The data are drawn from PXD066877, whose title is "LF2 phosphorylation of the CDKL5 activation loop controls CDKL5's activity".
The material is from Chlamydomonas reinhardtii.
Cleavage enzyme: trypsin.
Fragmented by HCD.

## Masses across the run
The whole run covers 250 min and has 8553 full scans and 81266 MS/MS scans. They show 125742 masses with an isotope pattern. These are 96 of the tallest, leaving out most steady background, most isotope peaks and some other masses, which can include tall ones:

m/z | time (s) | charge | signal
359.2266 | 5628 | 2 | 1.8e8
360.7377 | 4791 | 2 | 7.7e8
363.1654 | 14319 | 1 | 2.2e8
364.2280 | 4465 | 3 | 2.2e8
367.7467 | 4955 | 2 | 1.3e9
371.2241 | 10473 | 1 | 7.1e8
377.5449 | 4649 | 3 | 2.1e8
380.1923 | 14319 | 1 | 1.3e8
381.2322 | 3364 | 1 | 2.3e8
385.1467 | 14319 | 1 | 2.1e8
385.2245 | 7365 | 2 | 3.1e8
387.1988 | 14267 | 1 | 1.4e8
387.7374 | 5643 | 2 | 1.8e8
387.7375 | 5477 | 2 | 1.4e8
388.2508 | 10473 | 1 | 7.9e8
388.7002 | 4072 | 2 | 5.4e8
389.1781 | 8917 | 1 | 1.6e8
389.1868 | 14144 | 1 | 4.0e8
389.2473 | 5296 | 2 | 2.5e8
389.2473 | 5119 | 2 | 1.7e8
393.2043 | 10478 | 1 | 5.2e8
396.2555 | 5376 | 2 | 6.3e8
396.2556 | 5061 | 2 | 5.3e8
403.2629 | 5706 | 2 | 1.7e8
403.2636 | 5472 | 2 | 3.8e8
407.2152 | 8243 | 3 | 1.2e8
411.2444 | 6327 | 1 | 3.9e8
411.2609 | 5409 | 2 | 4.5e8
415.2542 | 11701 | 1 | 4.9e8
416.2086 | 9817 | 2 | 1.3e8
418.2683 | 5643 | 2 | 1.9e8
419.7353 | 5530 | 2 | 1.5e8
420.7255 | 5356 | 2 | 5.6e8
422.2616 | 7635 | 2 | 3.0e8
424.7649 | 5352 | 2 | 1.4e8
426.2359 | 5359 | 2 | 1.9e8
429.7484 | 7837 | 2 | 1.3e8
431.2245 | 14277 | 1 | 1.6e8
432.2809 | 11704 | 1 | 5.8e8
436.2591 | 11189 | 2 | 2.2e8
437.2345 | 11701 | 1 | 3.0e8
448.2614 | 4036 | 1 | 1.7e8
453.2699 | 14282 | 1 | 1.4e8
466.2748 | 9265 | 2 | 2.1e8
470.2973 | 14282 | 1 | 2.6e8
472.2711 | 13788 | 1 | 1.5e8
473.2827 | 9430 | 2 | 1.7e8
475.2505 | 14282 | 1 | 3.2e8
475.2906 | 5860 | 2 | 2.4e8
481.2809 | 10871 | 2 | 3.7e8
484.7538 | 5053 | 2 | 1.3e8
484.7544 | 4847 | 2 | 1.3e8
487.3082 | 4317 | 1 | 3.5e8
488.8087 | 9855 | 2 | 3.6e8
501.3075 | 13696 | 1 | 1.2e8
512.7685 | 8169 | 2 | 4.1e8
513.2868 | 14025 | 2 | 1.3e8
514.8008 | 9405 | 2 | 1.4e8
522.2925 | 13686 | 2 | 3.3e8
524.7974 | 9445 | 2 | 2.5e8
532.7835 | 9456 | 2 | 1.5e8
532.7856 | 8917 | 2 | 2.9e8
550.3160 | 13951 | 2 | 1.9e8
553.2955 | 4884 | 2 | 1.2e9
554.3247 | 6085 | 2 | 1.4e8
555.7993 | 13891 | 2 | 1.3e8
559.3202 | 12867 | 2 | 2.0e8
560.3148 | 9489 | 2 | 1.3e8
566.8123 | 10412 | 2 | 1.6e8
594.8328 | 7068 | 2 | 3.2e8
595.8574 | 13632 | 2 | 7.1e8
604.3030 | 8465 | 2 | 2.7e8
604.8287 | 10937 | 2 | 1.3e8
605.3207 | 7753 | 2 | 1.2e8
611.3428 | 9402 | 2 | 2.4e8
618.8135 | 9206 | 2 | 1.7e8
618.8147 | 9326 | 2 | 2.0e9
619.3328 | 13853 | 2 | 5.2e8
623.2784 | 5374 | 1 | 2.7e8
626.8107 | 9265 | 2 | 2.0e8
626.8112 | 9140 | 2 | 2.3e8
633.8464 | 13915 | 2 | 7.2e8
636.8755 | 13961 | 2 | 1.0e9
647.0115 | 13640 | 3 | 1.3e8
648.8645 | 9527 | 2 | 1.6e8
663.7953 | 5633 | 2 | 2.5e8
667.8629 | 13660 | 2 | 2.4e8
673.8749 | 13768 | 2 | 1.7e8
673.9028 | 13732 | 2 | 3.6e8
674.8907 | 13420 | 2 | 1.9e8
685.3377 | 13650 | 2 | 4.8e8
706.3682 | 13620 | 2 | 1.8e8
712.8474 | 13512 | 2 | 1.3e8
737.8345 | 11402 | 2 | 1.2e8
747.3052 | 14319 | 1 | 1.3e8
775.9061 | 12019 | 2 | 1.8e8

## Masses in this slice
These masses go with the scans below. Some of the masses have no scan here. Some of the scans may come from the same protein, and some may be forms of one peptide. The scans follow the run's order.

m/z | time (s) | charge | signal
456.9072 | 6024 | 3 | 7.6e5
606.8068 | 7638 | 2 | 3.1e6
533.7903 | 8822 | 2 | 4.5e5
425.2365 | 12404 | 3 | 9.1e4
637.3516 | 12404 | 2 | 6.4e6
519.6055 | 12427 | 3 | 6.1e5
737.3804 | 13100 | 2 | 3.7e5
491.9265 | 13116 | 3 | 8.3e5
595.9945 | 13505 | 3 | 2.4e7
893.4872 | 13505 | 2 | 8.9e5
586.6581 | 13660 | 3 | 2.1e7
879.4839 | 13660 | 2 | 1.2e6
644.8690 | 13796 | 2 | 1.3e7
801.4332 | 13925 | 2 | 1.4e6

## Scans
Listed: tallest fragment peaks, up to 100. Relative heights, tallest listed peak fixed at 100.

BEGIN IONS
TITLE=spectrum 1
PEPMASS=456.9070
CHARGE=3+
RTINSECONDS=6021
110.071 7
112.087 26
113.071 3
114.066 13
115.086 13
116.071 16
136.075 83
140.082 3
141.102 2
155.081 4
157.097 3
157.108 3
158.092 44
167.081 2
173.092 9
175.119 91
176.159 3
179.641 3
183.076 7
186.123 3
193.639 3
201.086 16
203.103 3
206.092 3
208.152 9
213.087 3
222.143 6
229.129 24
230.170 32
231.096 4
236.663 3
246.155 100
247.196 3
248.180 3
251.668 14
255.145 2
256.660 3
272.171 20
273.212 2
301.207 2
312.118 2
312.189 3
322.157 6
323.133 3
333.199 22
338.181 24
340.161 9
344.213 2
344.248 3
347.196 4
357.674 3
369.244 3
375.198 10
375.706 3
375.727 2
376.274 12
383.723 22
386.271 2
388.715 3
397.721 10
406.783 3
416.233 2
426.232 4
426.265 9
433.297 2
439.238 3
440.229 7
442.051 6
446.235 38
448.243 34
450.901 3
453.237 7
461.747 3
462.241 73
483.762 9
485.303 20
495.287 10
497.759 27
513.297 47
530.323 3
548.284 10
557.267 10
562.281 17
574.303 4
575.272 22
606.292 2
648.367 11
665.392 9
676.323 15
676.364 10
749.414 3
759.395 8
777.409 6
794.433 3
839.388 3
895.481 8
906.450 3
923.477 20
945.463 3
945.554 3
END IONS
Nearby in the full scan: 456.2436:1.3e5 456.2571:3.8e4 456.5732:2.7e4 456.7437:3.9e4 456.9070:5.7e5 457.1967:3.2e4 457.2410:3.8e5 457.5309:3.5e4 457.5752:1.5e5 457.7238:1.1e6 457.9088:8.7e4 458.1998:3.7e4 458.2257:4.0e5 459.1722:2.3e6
Best candidate: [TMT6plex]-RGSYTEAEAR
Match probability: 99%
Protein: Gliding motility related CaM kinase (CHLRE_16g665364v5, Q6V8K6)
Ions assigned:
ion	m/z
imm. R-NH3	112.087
imm. Y	136.075
y1-H2O	157.108
y1-NH3	158.092
int EA-CO	173.092
y1	175.119
int EA-H2O	183.076
b1++	193.639
int EA	201.086
int TE-CO	203.103
int TE-H2O	213.087
y2-NH3	229.129
intact tag	230.170
int TE	231.096
y2	246.155
b3-H2O++	256.660
b4++	347.196
y3	375.198
b1	386.271
b5-H2O++	388.715
b5++	397.721
b2-NH3	426.265
y4	446.235
parent-H2O+++	450.901
b6-H2O++	453.237
b6++	462.241
b7++	497.759
b3-NH3	513.297
b3	530.323
y5-H2O	557.267
b8++	562.281
y5	575.272
y6	676.323
b4-NH3	676.364
b5-NH3	777.409
b5	794.433
y7	839.388
a6	895.481
b6-NH3	906.450
b6	923.477

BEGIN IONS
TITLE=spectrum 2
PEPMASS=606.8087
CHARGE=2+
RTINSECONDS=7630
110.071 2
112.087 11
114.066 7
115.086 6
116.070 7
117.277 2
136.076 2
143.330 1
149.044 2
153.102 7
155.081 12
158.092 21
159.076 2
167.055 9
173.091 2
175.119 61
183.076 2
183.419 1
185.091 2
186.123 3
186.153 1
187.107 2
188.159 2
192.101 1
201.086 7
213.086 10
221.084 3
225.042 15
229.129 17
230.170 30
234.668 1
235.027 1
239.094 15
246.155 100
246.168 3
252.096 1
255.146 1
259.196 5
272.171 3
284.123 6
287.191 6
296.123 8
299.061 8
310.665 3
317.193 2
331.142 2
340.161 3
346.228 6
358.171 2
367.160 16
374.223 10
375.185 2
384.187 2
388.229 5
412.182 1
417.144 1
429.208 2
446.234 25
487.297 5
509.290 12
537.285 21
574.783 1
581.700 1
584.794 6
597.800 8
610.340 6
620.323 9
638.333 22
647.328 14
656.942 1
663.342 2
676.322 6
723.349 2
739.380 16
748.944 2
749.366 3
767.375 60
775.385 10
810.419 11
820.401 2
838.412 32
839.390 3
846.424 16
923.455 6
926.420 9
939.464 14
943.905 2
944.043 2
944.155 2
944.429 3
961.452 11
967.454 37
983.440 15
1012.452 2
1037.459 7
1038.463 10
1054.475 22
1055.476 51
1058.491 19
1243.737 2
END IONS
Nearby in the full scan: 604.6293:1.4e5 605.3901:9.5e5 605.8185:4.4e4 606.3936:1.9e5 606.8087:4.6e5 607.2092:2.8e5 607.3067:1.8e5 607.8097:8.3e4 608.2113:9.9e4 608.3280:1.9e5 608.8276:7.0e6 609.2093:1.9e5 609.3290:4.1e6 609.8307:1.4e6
Relative to scan 1, the neutral mass is about 156.10 Da lighter. Recurring here: that scan's y1, y2, y4, y6 and y7. Moved by the same mass: scan 1's b3 to 374.223 (b2 here), b5 to 638.333 (b4 here), b6 to 767.375 (b5 here).
Best candidate: [TMT6plex]-GSYTEAEAR
Match probability: 99%
Protein: Gliding motility related CaM kinase (CHLRE_16g665364v5, Q6V8K6)
Ions assigned:
ion	m/z
imm. R-NH3	112.087
imm. Y	136.076
y1-NH3	158.092
int EA-CO	173.091
y1	175.119
int EA-H2O	183.076
int EA	201.086
y2-NH3	229.129
intact tag	230.170
y2	246.155
a1	259.196
b1	287.191
a2	346.228
y3-NH3	358.171
b2	374.223
y4-NH3	429.208
y4	446.234
a3	509.290
b3	537.285
parent-H2O++	597.800
a4	610.340
b4-H2O	620.323
b4	638.333
y6	676.322
a5	739.380
b5-H2O	749.366
b5	767.375
a6	810.419
b6-H2O	820.401
b6	838.412
y7	839.390
y8	926.420
a7	939.464
b7	967.454

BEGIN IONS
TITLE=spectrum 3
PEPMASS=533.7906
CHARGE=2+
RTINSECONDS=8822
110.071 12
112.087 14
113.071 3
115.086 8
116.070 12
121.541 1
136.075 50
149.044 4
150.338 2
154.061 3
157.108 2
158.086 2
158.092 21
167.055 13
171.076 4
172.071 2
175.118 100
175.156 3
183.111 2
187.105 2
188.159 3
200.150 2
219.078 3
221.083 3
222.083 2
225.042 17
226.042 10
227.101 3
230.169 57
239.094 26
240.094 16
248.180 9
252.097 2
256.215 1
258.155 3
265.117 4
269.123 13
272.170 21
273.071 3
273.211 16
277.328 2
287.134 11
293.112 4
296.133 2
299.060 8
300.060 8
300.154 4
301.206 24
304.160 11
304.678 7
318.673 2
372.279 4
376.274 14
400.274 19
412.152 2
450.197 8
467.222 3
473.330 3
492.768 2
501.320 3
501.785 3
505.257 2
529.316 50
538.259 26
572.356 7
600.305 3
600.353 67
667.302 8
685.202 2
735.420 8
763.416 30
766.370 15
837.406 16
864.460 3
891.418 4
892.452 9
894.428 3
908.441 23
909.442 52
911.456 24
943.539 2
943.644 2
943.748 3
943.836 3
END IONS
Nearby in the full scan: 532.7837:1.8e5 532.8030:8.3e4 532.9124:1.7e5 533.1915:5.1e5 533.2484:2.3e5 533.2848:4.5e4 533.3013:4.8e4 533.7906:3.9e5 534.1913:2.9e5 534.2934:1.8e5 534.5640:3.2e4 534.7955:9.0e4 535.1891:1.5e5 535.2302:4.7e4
Best candidate: [TMT6plex]-AVEAYER
Match probability: 99%
Protein: Gamma-soluble NSF attachment protein (CHLRE_08g385700v5, A0A2K3DIC8)
Ions assigned:
ion	m/z
imm. R-NH3	112.087
imm. Y	136.075
y1-H2O	157.108
y1-NH3	158.092
y1	175.118
intact tag	230.169
int YE-CO	265.117
a1	273.211
y2-NH3	287.134
int YE	293.112
int VEA	300.154
b1	301.206
y2	304.160
a2	372.279
b2	400.274
y3-NH3	450.197
y3	467.222
a3	501.320
b3	529.316
y4	538.259
a4	572.356
b4	600.353
y5	667.302
a5	735.420
b5	763.416
y6	766.370
a6	864.460
b6	892.452

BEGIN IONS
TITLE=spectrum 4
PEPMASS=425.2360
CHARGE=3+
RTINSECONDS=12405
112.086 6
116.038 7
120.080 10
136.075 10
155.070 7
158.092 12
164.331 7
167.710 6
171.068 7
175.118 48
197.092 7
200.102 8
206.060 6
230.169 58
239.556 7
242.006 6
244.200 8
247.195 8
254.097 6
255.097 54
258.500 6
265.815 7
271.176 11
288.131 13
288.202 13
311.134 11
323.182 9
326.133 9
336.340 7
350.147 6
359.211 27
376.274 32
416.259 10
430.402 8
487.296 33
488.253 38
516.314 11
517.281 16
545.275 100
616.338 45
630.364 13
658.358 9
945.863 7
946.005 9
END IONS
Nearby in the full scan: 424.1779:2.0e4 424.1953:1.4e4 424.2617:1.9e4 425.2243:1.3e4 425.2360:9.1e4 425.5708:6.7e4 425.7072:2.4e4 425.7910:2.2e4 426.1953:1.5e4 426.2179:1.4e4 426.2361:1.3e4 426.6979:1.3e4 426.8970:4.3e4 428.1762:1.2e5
Best candidate: [TMT6plex]-EEGLEAQLR
Match probability: 99%
Protein: Flagellar associated protein (CHLRE_05g245701v5, A0A2K3DS96)
Ions assigned:
ion	m/z
imm. R-NH3	112.086
y1-NH3	158.092
y1	175.118
int AQ	200.102
intact tag	230.169
y2-NH3	271.176
y2	288.202
b1	359.211
y3	416.259
y4	487.296
b2	488.253
a3	517.281
b3	545.275
y5	616.338
a4	630.364
b4	658.358

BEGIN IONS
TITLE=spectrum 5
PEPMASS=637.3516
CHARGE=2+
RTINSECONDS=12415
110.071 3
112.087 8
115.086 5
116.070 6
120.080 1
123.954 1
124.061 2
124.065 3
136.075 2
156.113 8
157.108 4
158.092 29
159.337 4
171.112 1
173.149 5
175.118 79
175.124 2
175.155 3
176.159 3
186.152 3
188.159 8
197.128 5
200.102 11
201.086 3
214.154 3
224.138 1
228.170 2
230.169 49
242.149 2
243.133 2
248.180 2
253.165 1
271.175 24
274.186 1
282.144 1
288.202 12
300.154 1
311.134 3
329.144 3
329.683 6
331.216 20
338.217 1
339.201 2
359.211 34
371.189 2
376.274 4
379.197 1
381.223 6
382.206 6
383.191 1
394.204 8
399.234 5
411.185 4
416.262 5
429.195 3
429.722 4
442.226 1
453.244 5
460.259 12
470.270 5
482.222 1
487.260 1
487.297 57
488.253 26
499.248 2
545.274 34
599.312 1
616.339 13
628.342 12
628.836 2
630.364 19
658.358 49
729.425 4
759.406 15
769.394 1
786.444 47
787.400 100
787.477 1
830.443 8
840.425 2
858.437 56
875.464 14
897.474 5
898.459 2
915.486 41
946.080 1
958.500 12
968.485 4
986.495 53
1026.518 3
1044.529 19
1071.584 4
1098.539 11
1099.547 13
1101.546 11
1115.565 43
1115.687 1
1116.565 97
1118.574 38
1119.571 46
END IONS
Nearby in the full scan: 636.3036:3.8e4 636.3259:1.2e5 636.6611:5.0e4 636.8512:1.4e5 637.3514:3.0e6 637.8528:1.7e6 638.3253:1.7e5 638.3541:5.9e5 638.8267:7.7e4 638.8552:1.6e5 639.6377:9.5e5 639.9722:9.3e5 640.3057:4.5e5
The same neutral mass as scan 4, at another charge and at about the same time. Shared peaks include that scan's b2, b3, b4, y1, y2, y3, y4 and y5.
Best candidate: [TMT6plex]-EEGLEAQLR
Match probability: 99%
Protein: Flagellar associated protein (CHLRE_05g245701v5, A0A2K3DS96)
Ions assigned:
ion	m/z
imm. R-NH3	112.087
y1-H2O	157.108
y1-NH3	158.092
int GL	171.112
y1	175.118
int AQ	200.102
int EA	201.086
int QL-CO	214.154
intact tag	230.169
int QL	242.149
int LE	243.133
y2-NH3	271.175
int EGL-H2O	282.144
y2	288.202
int EGL	300.154
int EAQ-H2O	311.134
int EAQ	329.144
a1	331.216
b1	359.211
int GLEA	371.189
y3-NH3	399.234
y3	416.262
int EGLE	429.195
int LEAQ	442.226
a2	460.259
y4-NH3	470.270
y4	487.297
b2	488.253
b3	545.274
y5-NH3	599.312
y5	616.339
parent-H2O++	628.342
parent-NH3++	628.836
a4	630.364
b4	658.358
y6	729.425
a5	759.406
b5-H2O	769.394
y7	786.444
b5	787.400
a6	830.443
b6-H2O	840.425
b6	858.437
y8-H2O	897.474
y8-NH3	898.459
y8	915.486
a7	958.500
b7-H2O	968.485
b7	986.495

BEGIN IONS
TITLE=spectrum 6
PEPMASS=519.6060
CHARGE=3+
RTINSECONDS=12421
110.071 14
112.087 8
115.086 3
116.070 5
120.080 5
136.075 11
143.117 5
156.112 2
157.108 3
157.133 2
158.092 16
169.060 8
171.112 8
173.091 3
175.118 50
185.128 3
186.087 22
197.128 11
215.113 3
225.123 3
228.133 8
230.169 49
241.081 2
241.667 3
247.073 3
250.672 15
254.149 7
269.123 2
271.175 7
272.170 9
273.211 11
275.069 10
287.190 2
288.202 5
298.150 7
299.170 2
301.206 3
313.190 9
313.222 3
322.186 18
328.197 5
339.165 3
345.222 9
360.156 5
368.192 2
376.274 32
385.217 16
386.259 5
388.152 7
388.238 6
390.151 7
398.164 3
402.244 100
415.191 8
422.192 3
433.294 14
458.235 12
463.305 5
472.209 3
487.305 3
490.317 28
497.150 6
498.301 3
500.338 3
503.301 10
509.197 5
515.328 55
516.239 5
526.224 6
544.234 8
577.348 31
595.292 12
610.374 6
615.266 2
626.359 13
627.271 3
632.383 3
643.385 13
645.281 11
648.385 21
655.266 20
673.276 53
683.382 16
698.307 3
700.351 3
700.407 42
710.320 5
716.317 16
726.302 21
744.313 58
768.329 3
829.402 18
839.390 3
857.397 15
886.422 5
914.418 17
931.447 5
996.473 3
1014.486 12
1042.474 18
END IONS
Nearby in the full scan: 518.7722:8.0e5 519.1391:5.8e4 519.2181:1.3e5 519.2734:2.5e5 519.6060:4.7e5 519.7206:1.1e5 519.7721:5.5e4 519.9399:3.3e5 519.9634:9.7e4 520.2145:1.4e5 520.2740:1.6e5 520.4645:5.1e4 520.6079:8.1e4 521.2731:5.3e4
Best candidate: EEREEALGQLGGLR
Match probability: 99%
Protein: Flagellar associated protein (CHLRE_05g245701v5, A0A2K3DS96)
Ions assigned:
ion	m/z
imm. R-NH3	112.087
int LG-CO	143.117
y1-H2O	157.108
int AL-CO	157.133
y1-NH3	158.092
int LG	171.112
y1	175.118
int AL	185.128
int GQ	186.087
int LGG	228.133
b2-H2O	241.081
y2-NH3	271.175
y2	288.202
int LGQ	299.170
y3-NH3	328.197
y3	345.222
y4-NH3	385.217
b3-NH3	398.164
y4	402.244
b3	415.191
y5-NH3	498.301
y5	515.328
a4	516.239
b4-H2O	526.224
b4	544.234
y6-NH3	626.359
y6	643.385
a5	645.281
b5-H2O	655.266
b5	673.276
y7-NH3	683.382
y7	700.407
a6	716.317
b6-H2O	726.302
b6	744.313
a7	829.402
b7-H2O	839.390
b7	857.397
a8	886.422
b8	914.418
a9	1014.486
b9	1042.474

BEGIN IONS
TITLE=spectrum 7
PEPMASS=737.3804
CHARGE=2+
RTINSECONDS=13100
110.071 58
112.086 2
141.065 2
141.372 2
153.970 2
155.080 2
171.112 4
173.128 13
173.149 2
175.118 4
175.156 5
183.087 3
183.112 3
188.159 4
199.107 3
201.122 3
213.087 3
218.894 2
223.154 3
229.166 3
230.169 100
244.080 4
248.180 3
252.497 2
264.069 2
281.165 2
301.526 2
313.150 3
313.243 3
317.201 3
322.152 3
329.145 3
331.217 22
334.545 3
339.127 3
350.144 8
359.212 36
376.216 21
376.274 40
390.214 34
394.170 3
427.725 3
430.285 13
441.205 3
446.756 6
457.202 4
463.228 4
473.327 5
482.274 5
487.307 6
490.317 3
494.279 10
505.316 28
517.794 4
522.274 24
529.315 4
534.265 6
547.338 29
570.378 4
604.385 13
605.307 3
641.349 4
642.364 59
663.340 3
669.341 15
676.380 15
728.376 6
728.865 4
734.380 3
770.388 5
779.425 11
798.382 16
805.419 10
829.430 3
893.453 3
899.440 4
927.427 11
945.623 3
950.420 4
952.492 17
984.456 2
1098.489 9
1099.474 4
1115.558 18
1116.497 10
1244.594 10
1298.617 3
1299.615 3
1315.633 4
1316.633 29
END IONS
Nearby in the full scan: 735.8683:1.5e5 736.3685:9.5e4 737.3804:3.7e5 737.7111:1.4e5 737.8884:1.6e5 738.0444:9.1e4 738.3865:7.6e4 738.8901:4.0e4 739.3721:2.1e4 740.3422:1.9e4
Best candidate: [TMT6plex]-EYFEEGNK[TMT6plex]
Match probability: 90%
Protein: Gliding motility related CaM kinase (CHLRE_16g665364v5, Q6V8K6)
Ions assigned:
ion	m/z
intact tag	230.169
a1	331.217
b1	359.212
y1	376.274
y2	490.317
a2	494.279
b2	522.274
y3	547.338
a3	641.349
b3	669.341
y4	676.380
parent-H2O++	728.376
parent-NH3++	728.865
a4	770.388
b4	798.382
y5	805.419
b5	927.427
y6	952.492
b6	984.456
b7	1098.489
y7	1115.558

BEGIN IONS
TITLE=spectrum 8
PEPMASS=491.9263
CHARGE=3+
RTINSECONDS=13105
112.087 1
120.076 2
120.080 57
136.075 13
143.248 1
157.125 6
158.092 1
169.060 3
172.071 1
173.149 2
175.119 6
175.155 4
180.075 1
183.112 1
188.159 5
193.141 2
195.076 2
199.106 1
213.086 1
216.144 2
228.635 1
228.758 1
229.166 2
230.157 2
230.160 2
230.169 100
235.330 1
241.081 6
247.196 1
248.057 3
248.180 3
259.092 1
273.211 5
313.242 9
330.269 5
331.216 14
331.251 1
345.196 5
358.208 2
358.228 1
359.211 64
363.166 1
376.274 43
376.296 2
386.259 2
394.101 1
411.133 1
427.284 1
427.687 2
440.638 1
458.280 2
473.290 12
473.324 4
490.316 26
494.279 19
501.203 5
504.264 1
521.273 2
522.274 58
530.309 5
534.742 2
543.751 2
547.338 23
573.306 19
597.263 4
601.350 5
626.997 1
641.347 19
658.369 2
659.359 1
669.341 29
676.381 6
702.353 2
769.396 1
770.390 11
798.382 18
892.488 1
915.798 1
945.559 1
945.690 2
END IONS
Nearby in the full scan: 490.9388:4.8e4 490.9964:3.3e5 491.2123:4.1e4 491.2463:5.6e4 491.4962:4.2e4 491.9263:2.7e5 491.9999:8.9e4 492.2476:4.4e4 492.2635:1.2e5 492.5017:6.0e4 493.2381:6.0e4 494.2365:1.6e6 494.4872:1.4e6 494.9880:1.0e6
Same neutral mass as scan 7, at another charge and at about the same time. The peaks in common include that scan's b1, b2, b3, b4, y1, y2, y3 and y4.
Best candidate: [TMT6plex]-EYFEEGNK[TMT6plex]
Match probability: 99%
Protein: Gliding motility related CaM kinase (CHLRE_16g665364v5, Q6V8K6)
Ions assigned:
ion	m/z
imm. F	120.080
imm. Y	136.075
int GN	172.071
intact tag	230.169
int EE-H2O	241.081
int EE	259.092
a1	331.216
b1	359.211
y1	376.274
y2-NH3	473.290
y2	490.316
a2	494.279
b2-H2O	504.264
b2	522.274
y3-NH3	530.309
y3	547.338
a3	641.347
y4-H2O	658.369
y4-NH3	659.359
b3	669.341
y4	676.381
a4	770.390
b4	798.382

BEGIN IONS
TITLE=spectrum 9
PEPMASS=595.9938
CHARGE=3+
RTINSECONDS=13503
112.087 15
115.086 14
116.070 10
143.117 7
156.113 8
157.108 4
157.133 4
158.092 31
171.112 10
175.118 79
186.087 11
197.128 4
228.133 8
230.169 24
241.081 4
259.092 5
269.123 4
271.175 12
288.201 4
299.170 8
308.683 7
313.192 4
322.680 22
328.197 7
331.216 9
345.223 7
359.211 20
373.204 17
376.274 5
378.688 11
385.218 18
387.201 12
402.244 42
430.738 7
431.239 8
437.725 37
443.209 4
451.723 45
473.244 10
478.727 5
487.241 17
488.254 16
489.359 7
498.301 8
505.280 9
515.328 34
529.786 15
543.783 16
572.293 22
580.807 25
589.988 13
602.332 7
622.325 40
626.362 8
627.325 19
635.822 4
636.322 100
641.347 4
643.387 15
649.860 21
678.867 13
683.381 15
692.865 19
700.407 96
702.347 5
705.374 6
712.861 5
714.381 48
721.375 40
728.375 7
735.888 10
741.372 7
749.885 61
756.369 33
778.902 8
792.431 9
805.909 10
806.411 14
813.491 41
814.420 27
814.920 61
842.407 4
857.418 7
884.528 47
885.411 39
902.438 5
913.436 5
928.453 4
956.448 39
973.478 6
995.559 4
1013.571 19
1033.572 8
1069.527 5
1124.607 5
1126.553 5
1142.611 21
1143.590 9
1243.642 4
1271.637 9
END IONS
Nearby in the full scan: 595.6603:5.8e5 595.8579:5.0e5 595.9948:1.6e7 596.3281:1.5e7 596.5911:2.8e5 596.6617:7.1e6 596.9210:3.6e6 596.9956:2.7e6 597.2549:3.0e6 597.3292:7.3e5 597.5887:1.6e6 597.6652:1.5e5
Relative to scan 6, the neutral mass is about 229.16 Da heavier. Recurring here: scan 6's y1, y2, y3, y4, y5, y6 and y7. Moved by the same mass: scan 6's b5 to 902.438, b6 to 973.478, b8 to 1143.590, b9 to 1271.637.
Best candidate: [TMT6plex]-EEREEALGQLGGLR
Match probability: 99%
Protein: Flagellar associated protein (CHLRE_05g245701v5, A0A2K3DS96)
Ions assigned:
ion	m/z
imm. R-NH3	112.087
int LG-CO	143.117
y1-H2O	157.108
y1-NH3	158.092
int LG	171.112
y1	175.118
int GQ	186.087
int LGG	228.133
intact tag	230.169
int EE-H2O	241.081
int EE	259.092
y2-NH3	271.175
y2	288.201
int LGQ	299.170
b3++	322.680
y3-NH3	328.197
a1	331.216
y3	345.223
b1	359.211
b4-NH3++	378.688
y4-NH3	385.218
b4++	387.201
y4	402.244
b5-NH3++	443.209
b5++	451.723
b6-NH3++	478.727
b6++	487.241
b2	488.254
y5-NH3	498.301
y5	515.328
b7++	543.783
b8++	572.293
parent-H2O+++	589.988
y6-NH3	626.362
b3-NH3	627.325
b9++	636.322
y12-NH3++	641.347
y6	643.387
y12++	649.860
y7-NH3	683.381
b10++	692.865
y7	700.407
y13-H2O++	705.374
b11-NH3++	712.861
y13++	714.381
b11++	721.375
b12-NH3++	741.372
b12++	749.885
b4-NH3	756.369
y8	813.491
y9	884.528
b5-NH3	885.411
b5	902.438
b6-NH3	956.448
b6	973.478
y10-H2O	995.559
y10	1013.571
b7-NH3	1069.527
y11-H2O	1124.607
b8-NH3	1126.553
y11	1142.611
b8	1143.590
a9	1243.642
b9	1271.637

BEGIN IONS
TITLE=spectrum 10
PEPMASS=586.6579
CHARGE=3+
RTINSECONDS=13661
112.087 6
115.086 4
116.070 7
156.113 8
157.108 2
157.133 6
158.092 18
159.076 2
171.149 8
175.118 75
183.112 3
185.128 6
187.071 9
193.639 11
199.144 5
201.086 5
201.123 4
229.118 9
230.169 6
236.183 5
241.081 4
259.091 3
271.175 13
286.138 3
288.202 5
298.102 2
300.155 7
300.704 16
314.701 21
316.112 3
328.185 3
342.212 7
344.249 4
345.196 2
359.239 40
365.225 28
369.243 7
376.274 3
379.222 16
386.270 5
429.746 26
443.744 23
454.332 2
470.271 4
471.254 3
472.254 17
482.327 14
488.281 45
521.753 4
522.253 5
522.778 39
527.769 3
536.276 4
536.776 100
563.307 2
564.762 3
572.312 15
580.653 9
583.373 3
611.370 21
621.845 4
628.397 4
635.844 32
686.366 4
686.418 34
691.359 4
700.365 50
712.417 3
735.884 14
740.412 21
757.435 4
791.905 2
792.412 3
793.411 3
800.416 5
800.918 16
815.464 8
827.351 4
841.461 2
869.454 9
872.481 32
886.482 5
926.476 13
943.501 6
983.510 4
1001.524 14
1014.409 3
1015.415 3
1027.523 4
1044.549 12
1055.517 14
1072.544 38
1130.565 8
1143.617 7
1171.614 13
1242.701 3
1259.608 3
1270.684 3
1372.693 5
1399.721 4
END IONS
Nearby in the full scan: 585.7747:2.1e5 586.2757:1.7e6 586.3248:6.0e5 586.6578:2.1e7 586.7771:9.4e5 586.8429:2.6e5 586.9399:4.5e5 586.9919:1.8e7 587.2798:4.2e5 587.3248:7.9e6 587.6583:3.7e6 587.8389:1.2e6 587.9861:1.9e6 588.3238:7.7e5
Best candidate: [TMT6plex]-RLEEEGEVVEALR
Match probability: 99%
Protein: Flagellar associated protein (CHLRE_05g245701v5, A0A2K3DS96)
Ions assigned:
ion	m/z
imm. R-NH3	112.087
y1-H2O	157.108
int AL-CO	157.133
y1-NH3	158.092
int EG-CO	159.076
int VV-CO	171.149
y1	175.118
int AL	185.128
int EG	187.071
b1++	193.639
int VV	199.144
int EA	201.086
int EV-CO	201.123
int EV	229.118
intact tag	230.169
int EE-H2O	241.081
int EE	259.091
y2-NH3	271.175
int GEV	286.138
y2	288.202
int EEG-H2O	298.102
int VEA	300.155
b3++	314.701
int EEG	316.112
int EVV	328.185
y3-NH3	342.212
y3	359.239
b4++	379.222
b1	386.270
b5++	443.744
y4-H2O	470.271
y4-NH3	471.254
b6++	472.254
b2-NH3	482.327
y4	488.281
b7-H2O++	527.769
b7++	536.776
parent-H2O+++	580.653
b3-NH3	611.370
b3	628.397
b9++	635.844
y6	686.418
b10-H2O++	691.359
b10++	700.365
b11++	735.884
b4-NH3	740.412
b4	757.435
y7	815.464
b5-NH3	869.454
y8	872.481
b5	886.482
b6-NH3	926.476
b6	943.501
y9-H2O	983.510
y9	1001.524
a7	1044.549
b7-NH3	1055.517
b7	1072.544
y10	1130.565
a8	1143.617
b8	1171.614
y11	1259.608
b9	1270.684
y12	1372.693
b10	1399.721

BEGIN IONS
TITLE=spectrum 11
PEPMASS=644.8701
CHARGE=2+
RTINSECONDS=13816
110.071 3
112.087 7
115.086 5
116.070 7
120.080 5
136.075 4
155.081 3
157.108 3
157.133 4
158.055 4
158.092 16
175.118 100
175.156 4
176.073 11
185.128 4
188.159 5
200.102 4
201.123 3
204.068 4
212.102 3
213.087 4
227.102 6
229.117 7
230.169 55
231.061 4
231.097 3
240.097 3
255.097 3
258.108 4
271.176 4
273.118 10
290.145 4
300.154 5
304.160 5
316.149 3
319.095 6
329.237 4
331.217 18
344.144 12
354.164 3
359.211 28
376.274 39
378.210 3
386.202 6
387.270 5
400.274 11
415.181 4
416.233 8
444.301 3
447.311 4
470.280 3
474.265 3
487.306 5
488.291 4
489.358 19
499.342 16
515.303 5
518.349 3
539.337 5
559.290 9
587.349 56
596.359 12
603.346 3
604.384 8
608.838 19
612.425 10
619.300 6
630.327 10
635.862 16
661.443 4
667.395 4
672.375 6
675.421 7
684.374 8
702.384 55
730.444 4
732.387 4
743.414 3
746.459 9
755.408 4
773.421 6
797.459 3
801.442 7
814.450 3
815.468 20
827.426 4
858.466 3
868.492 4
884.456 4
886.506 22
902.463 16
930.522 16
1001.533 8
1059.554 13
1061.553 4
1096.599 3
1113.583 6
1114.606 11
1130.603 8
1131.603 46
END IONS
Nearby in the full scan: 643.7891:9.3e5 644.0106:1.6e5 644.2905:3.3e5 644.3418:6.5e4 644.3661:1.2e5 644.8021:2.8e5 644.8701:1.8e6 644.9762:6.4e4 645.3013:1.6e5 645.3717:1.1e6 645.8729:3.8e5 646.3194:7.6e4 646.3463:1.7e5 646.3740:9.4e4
Best candidate: [TMT6plex]-EAELTEVLR
Match probability: 85%
Other contenders: none of these (15%)
Protein: EGF-like domain-containing protein (CHLRE_12g487950v5, A0A2K3D2B6)
Ions assigned:
ion	m/z
imm. R-NH3	112.087
y1-H2O	157.108
y1-NH3	158.092
y1	175.118
intact tag	230.169
y2-NH3	271.176
a1	331.217
b1	359.211
y3	387.270
b3	559.290
parent-H2O++	635.862
b4	672.375
y6	730.444
b5-H2O	755.408
b5	773.421
b6-H2O	884.456
b6	902.463
y8	930.522
b7	1001.533
b8-H2O	1096.599
b8	1114.606

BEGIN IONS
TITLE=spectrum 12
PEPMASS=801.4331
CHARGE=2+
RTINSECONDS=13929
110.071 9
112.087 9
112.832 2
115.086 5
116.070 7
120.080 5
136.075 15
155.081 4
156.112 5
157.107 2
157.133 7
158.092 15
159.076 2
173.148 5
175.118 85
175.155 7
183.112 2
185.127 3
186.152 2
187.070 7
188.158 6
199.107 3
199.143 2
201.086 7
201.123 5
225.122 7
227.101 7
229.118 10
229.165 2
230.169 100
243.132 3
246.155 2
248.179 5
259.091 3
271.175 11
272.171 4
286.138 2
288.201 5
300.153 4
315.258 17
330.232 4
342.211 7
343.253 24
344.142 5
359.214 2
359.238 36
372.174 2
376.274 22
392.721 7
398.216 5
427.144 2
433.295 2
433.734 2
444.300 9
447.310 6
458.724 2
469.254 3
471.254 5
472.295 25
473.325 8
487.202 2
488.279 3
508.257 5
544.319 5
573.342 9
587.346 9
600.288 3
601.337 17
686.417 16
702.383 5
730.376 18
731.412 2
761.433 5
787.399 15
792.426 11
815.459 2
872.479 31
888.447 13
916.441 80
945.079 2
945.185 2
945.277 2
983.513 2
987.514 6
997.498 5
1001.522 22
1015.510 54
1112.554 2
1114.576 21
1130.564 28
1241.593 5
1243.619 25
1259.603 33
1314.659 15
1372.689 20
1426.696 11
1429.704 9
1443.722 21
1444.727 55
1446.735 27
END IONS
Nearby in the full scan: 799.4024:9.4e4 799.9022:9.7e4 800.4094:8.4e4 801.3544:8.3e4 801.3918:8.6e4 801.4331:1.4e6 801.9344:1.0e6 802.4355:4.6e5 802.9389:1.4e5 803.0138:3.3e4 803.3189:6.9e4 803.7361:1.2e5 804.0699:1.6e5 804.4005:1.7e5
Compared with scan 10, this peptide measures about 156.10 Da lighter. Shared peaks include scan 10's y3, y4, y6, y7, y8, y9, y10 and y11. Moved by the same mass: scan 10's b3 to 472.295 (b2 here), b4 to 601.337 (b3 here), b5 to 730.376 (b4 here), b6 to 787.399 (b5 here), b7 to 916.441 (b6 here).
Best candidate: [TMT6plex]-LEEEGEVVEALR
Match probability: 99%
Protein: Flagellar associated protein (CHLRE_05g245701v5, A0A2K3DS96)
Ions assigned:
ion	m/z
imm. R-NH3	112.087
y1-H2O	157.107
int AL-CO	157.133
y1-NH3	158.092
int EG-CO	159.076
y1	175.118
int AL	185.127
int EG	187.070
int VV	199.143
int EA	201.086
int EV-CO	201.123
int EV	229.118
intact tag	230.169
int EE	259.091
y2-NH3	271.175
int GEV	286.138
y2	288.201
int VEA	300.153
a1	315.258
y3-NH3	342.211
b1	343.253
y3	359.238
a2	444.300
y4-NH3	471.254
b2	472.295
y4	488.279
a3	573.342
y5	587.346
b3	601.337
y6	686.417
a4	702.383
b4	730.376
b5	787.399
parent-H2O++	792.426
y7	815.459
y8	872.479
a6	888.447
b6	916.441
y9-H2O	983.513
a7	987.514
b7-H2O	997.498
y9	1001.522
b7	1015.510
y10-H2O	1112.554
b8	1114.576
y10	1130.564
y11-H2O	1241.593
b9	1243.619
y11	1259.603
b10	1314.659

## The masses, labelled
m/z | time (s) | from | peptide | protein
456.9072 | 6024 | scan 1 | [TMT6plex]-RGSYTEAEAR | Gliding motility related CaM kinase (Q6V8K6)
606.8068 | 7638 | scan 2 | [TMT6plex]-GSYTEAEAR | Gliding motility related CaM kinase (Q6V8K6)
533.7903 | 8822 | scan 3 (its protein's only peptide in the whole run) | [TMT6plex]-AVEAYER | Gamma-soluble NSF attachment protein (A0A2K3DIC8) (rests on one peptide)
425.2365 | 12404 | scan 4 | [TMT6plex]-EEGLEAQLR | Flagellar associated protein (A0A2K3DS96)
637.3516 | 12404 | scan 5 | [TMT6plex]-EEGLEAQLR | Flagellar associated protein (A0A2K3DS96)
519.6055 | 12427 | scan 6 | EEREEALGQLGGLR | Flagellar associated protein (A0A2K3DS96)
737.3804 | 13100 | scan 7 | [TMT6plex]-EYFEEGNK[TMT6plex] | Gliding motility related CaM kinase (Q6V8K6)
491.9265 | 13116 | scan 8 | [TMT6plex]-EYFEEGNK[TMT6plex] | Gliding motility related CaM kinase (Q6V8K6)
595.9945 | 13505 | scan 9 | [TMT6plex]-EEREEALGQLGGLR | Flagellar associated protein (A0A2K3DS96)
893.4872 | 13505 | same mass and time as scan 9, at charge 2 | [TMT6plex]-EEREEALGQLGGLR | Flagellar associated protein (A0A2K3DS96)
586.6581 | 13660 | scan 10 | [TMT6plex]-RLEEEGEVVEALR | Flagellar associated protein (A0A2K3DS96)
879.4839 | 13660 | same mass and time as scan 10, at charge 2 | [TMT6plex]-RLEEEGEVVEALR | Flagellar associated protein (A0A2K3DS96)
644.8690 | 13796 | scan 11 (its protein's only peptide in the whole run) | [TMT6plex]-EAELTEVLR | EGF-like domain-containing protein (A0A2K3D2B6) (rests on one peptide)
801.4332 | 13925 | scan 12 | [TMT6plex]-LEEEGEVVEALR | Flagellar associated protein (A0A2K3DS96)

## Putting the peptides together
- Scans 1, 2, 7 and 8: 3 peptides of Gliding motility related CaM kinase (CHLRE_16g665364v5, Q6V8K6). These scans cover residues 256-263 and 283-292 of its 465 residues.
- Scans 4, 5, 6, 9, 10 and 12: 4 peptides of Flagellar associated protein (CHLRE_05g245701v5, A0A2K3DS96). These scans cover residues 744-752, 756-769 and 771-783 of its 1326 residues.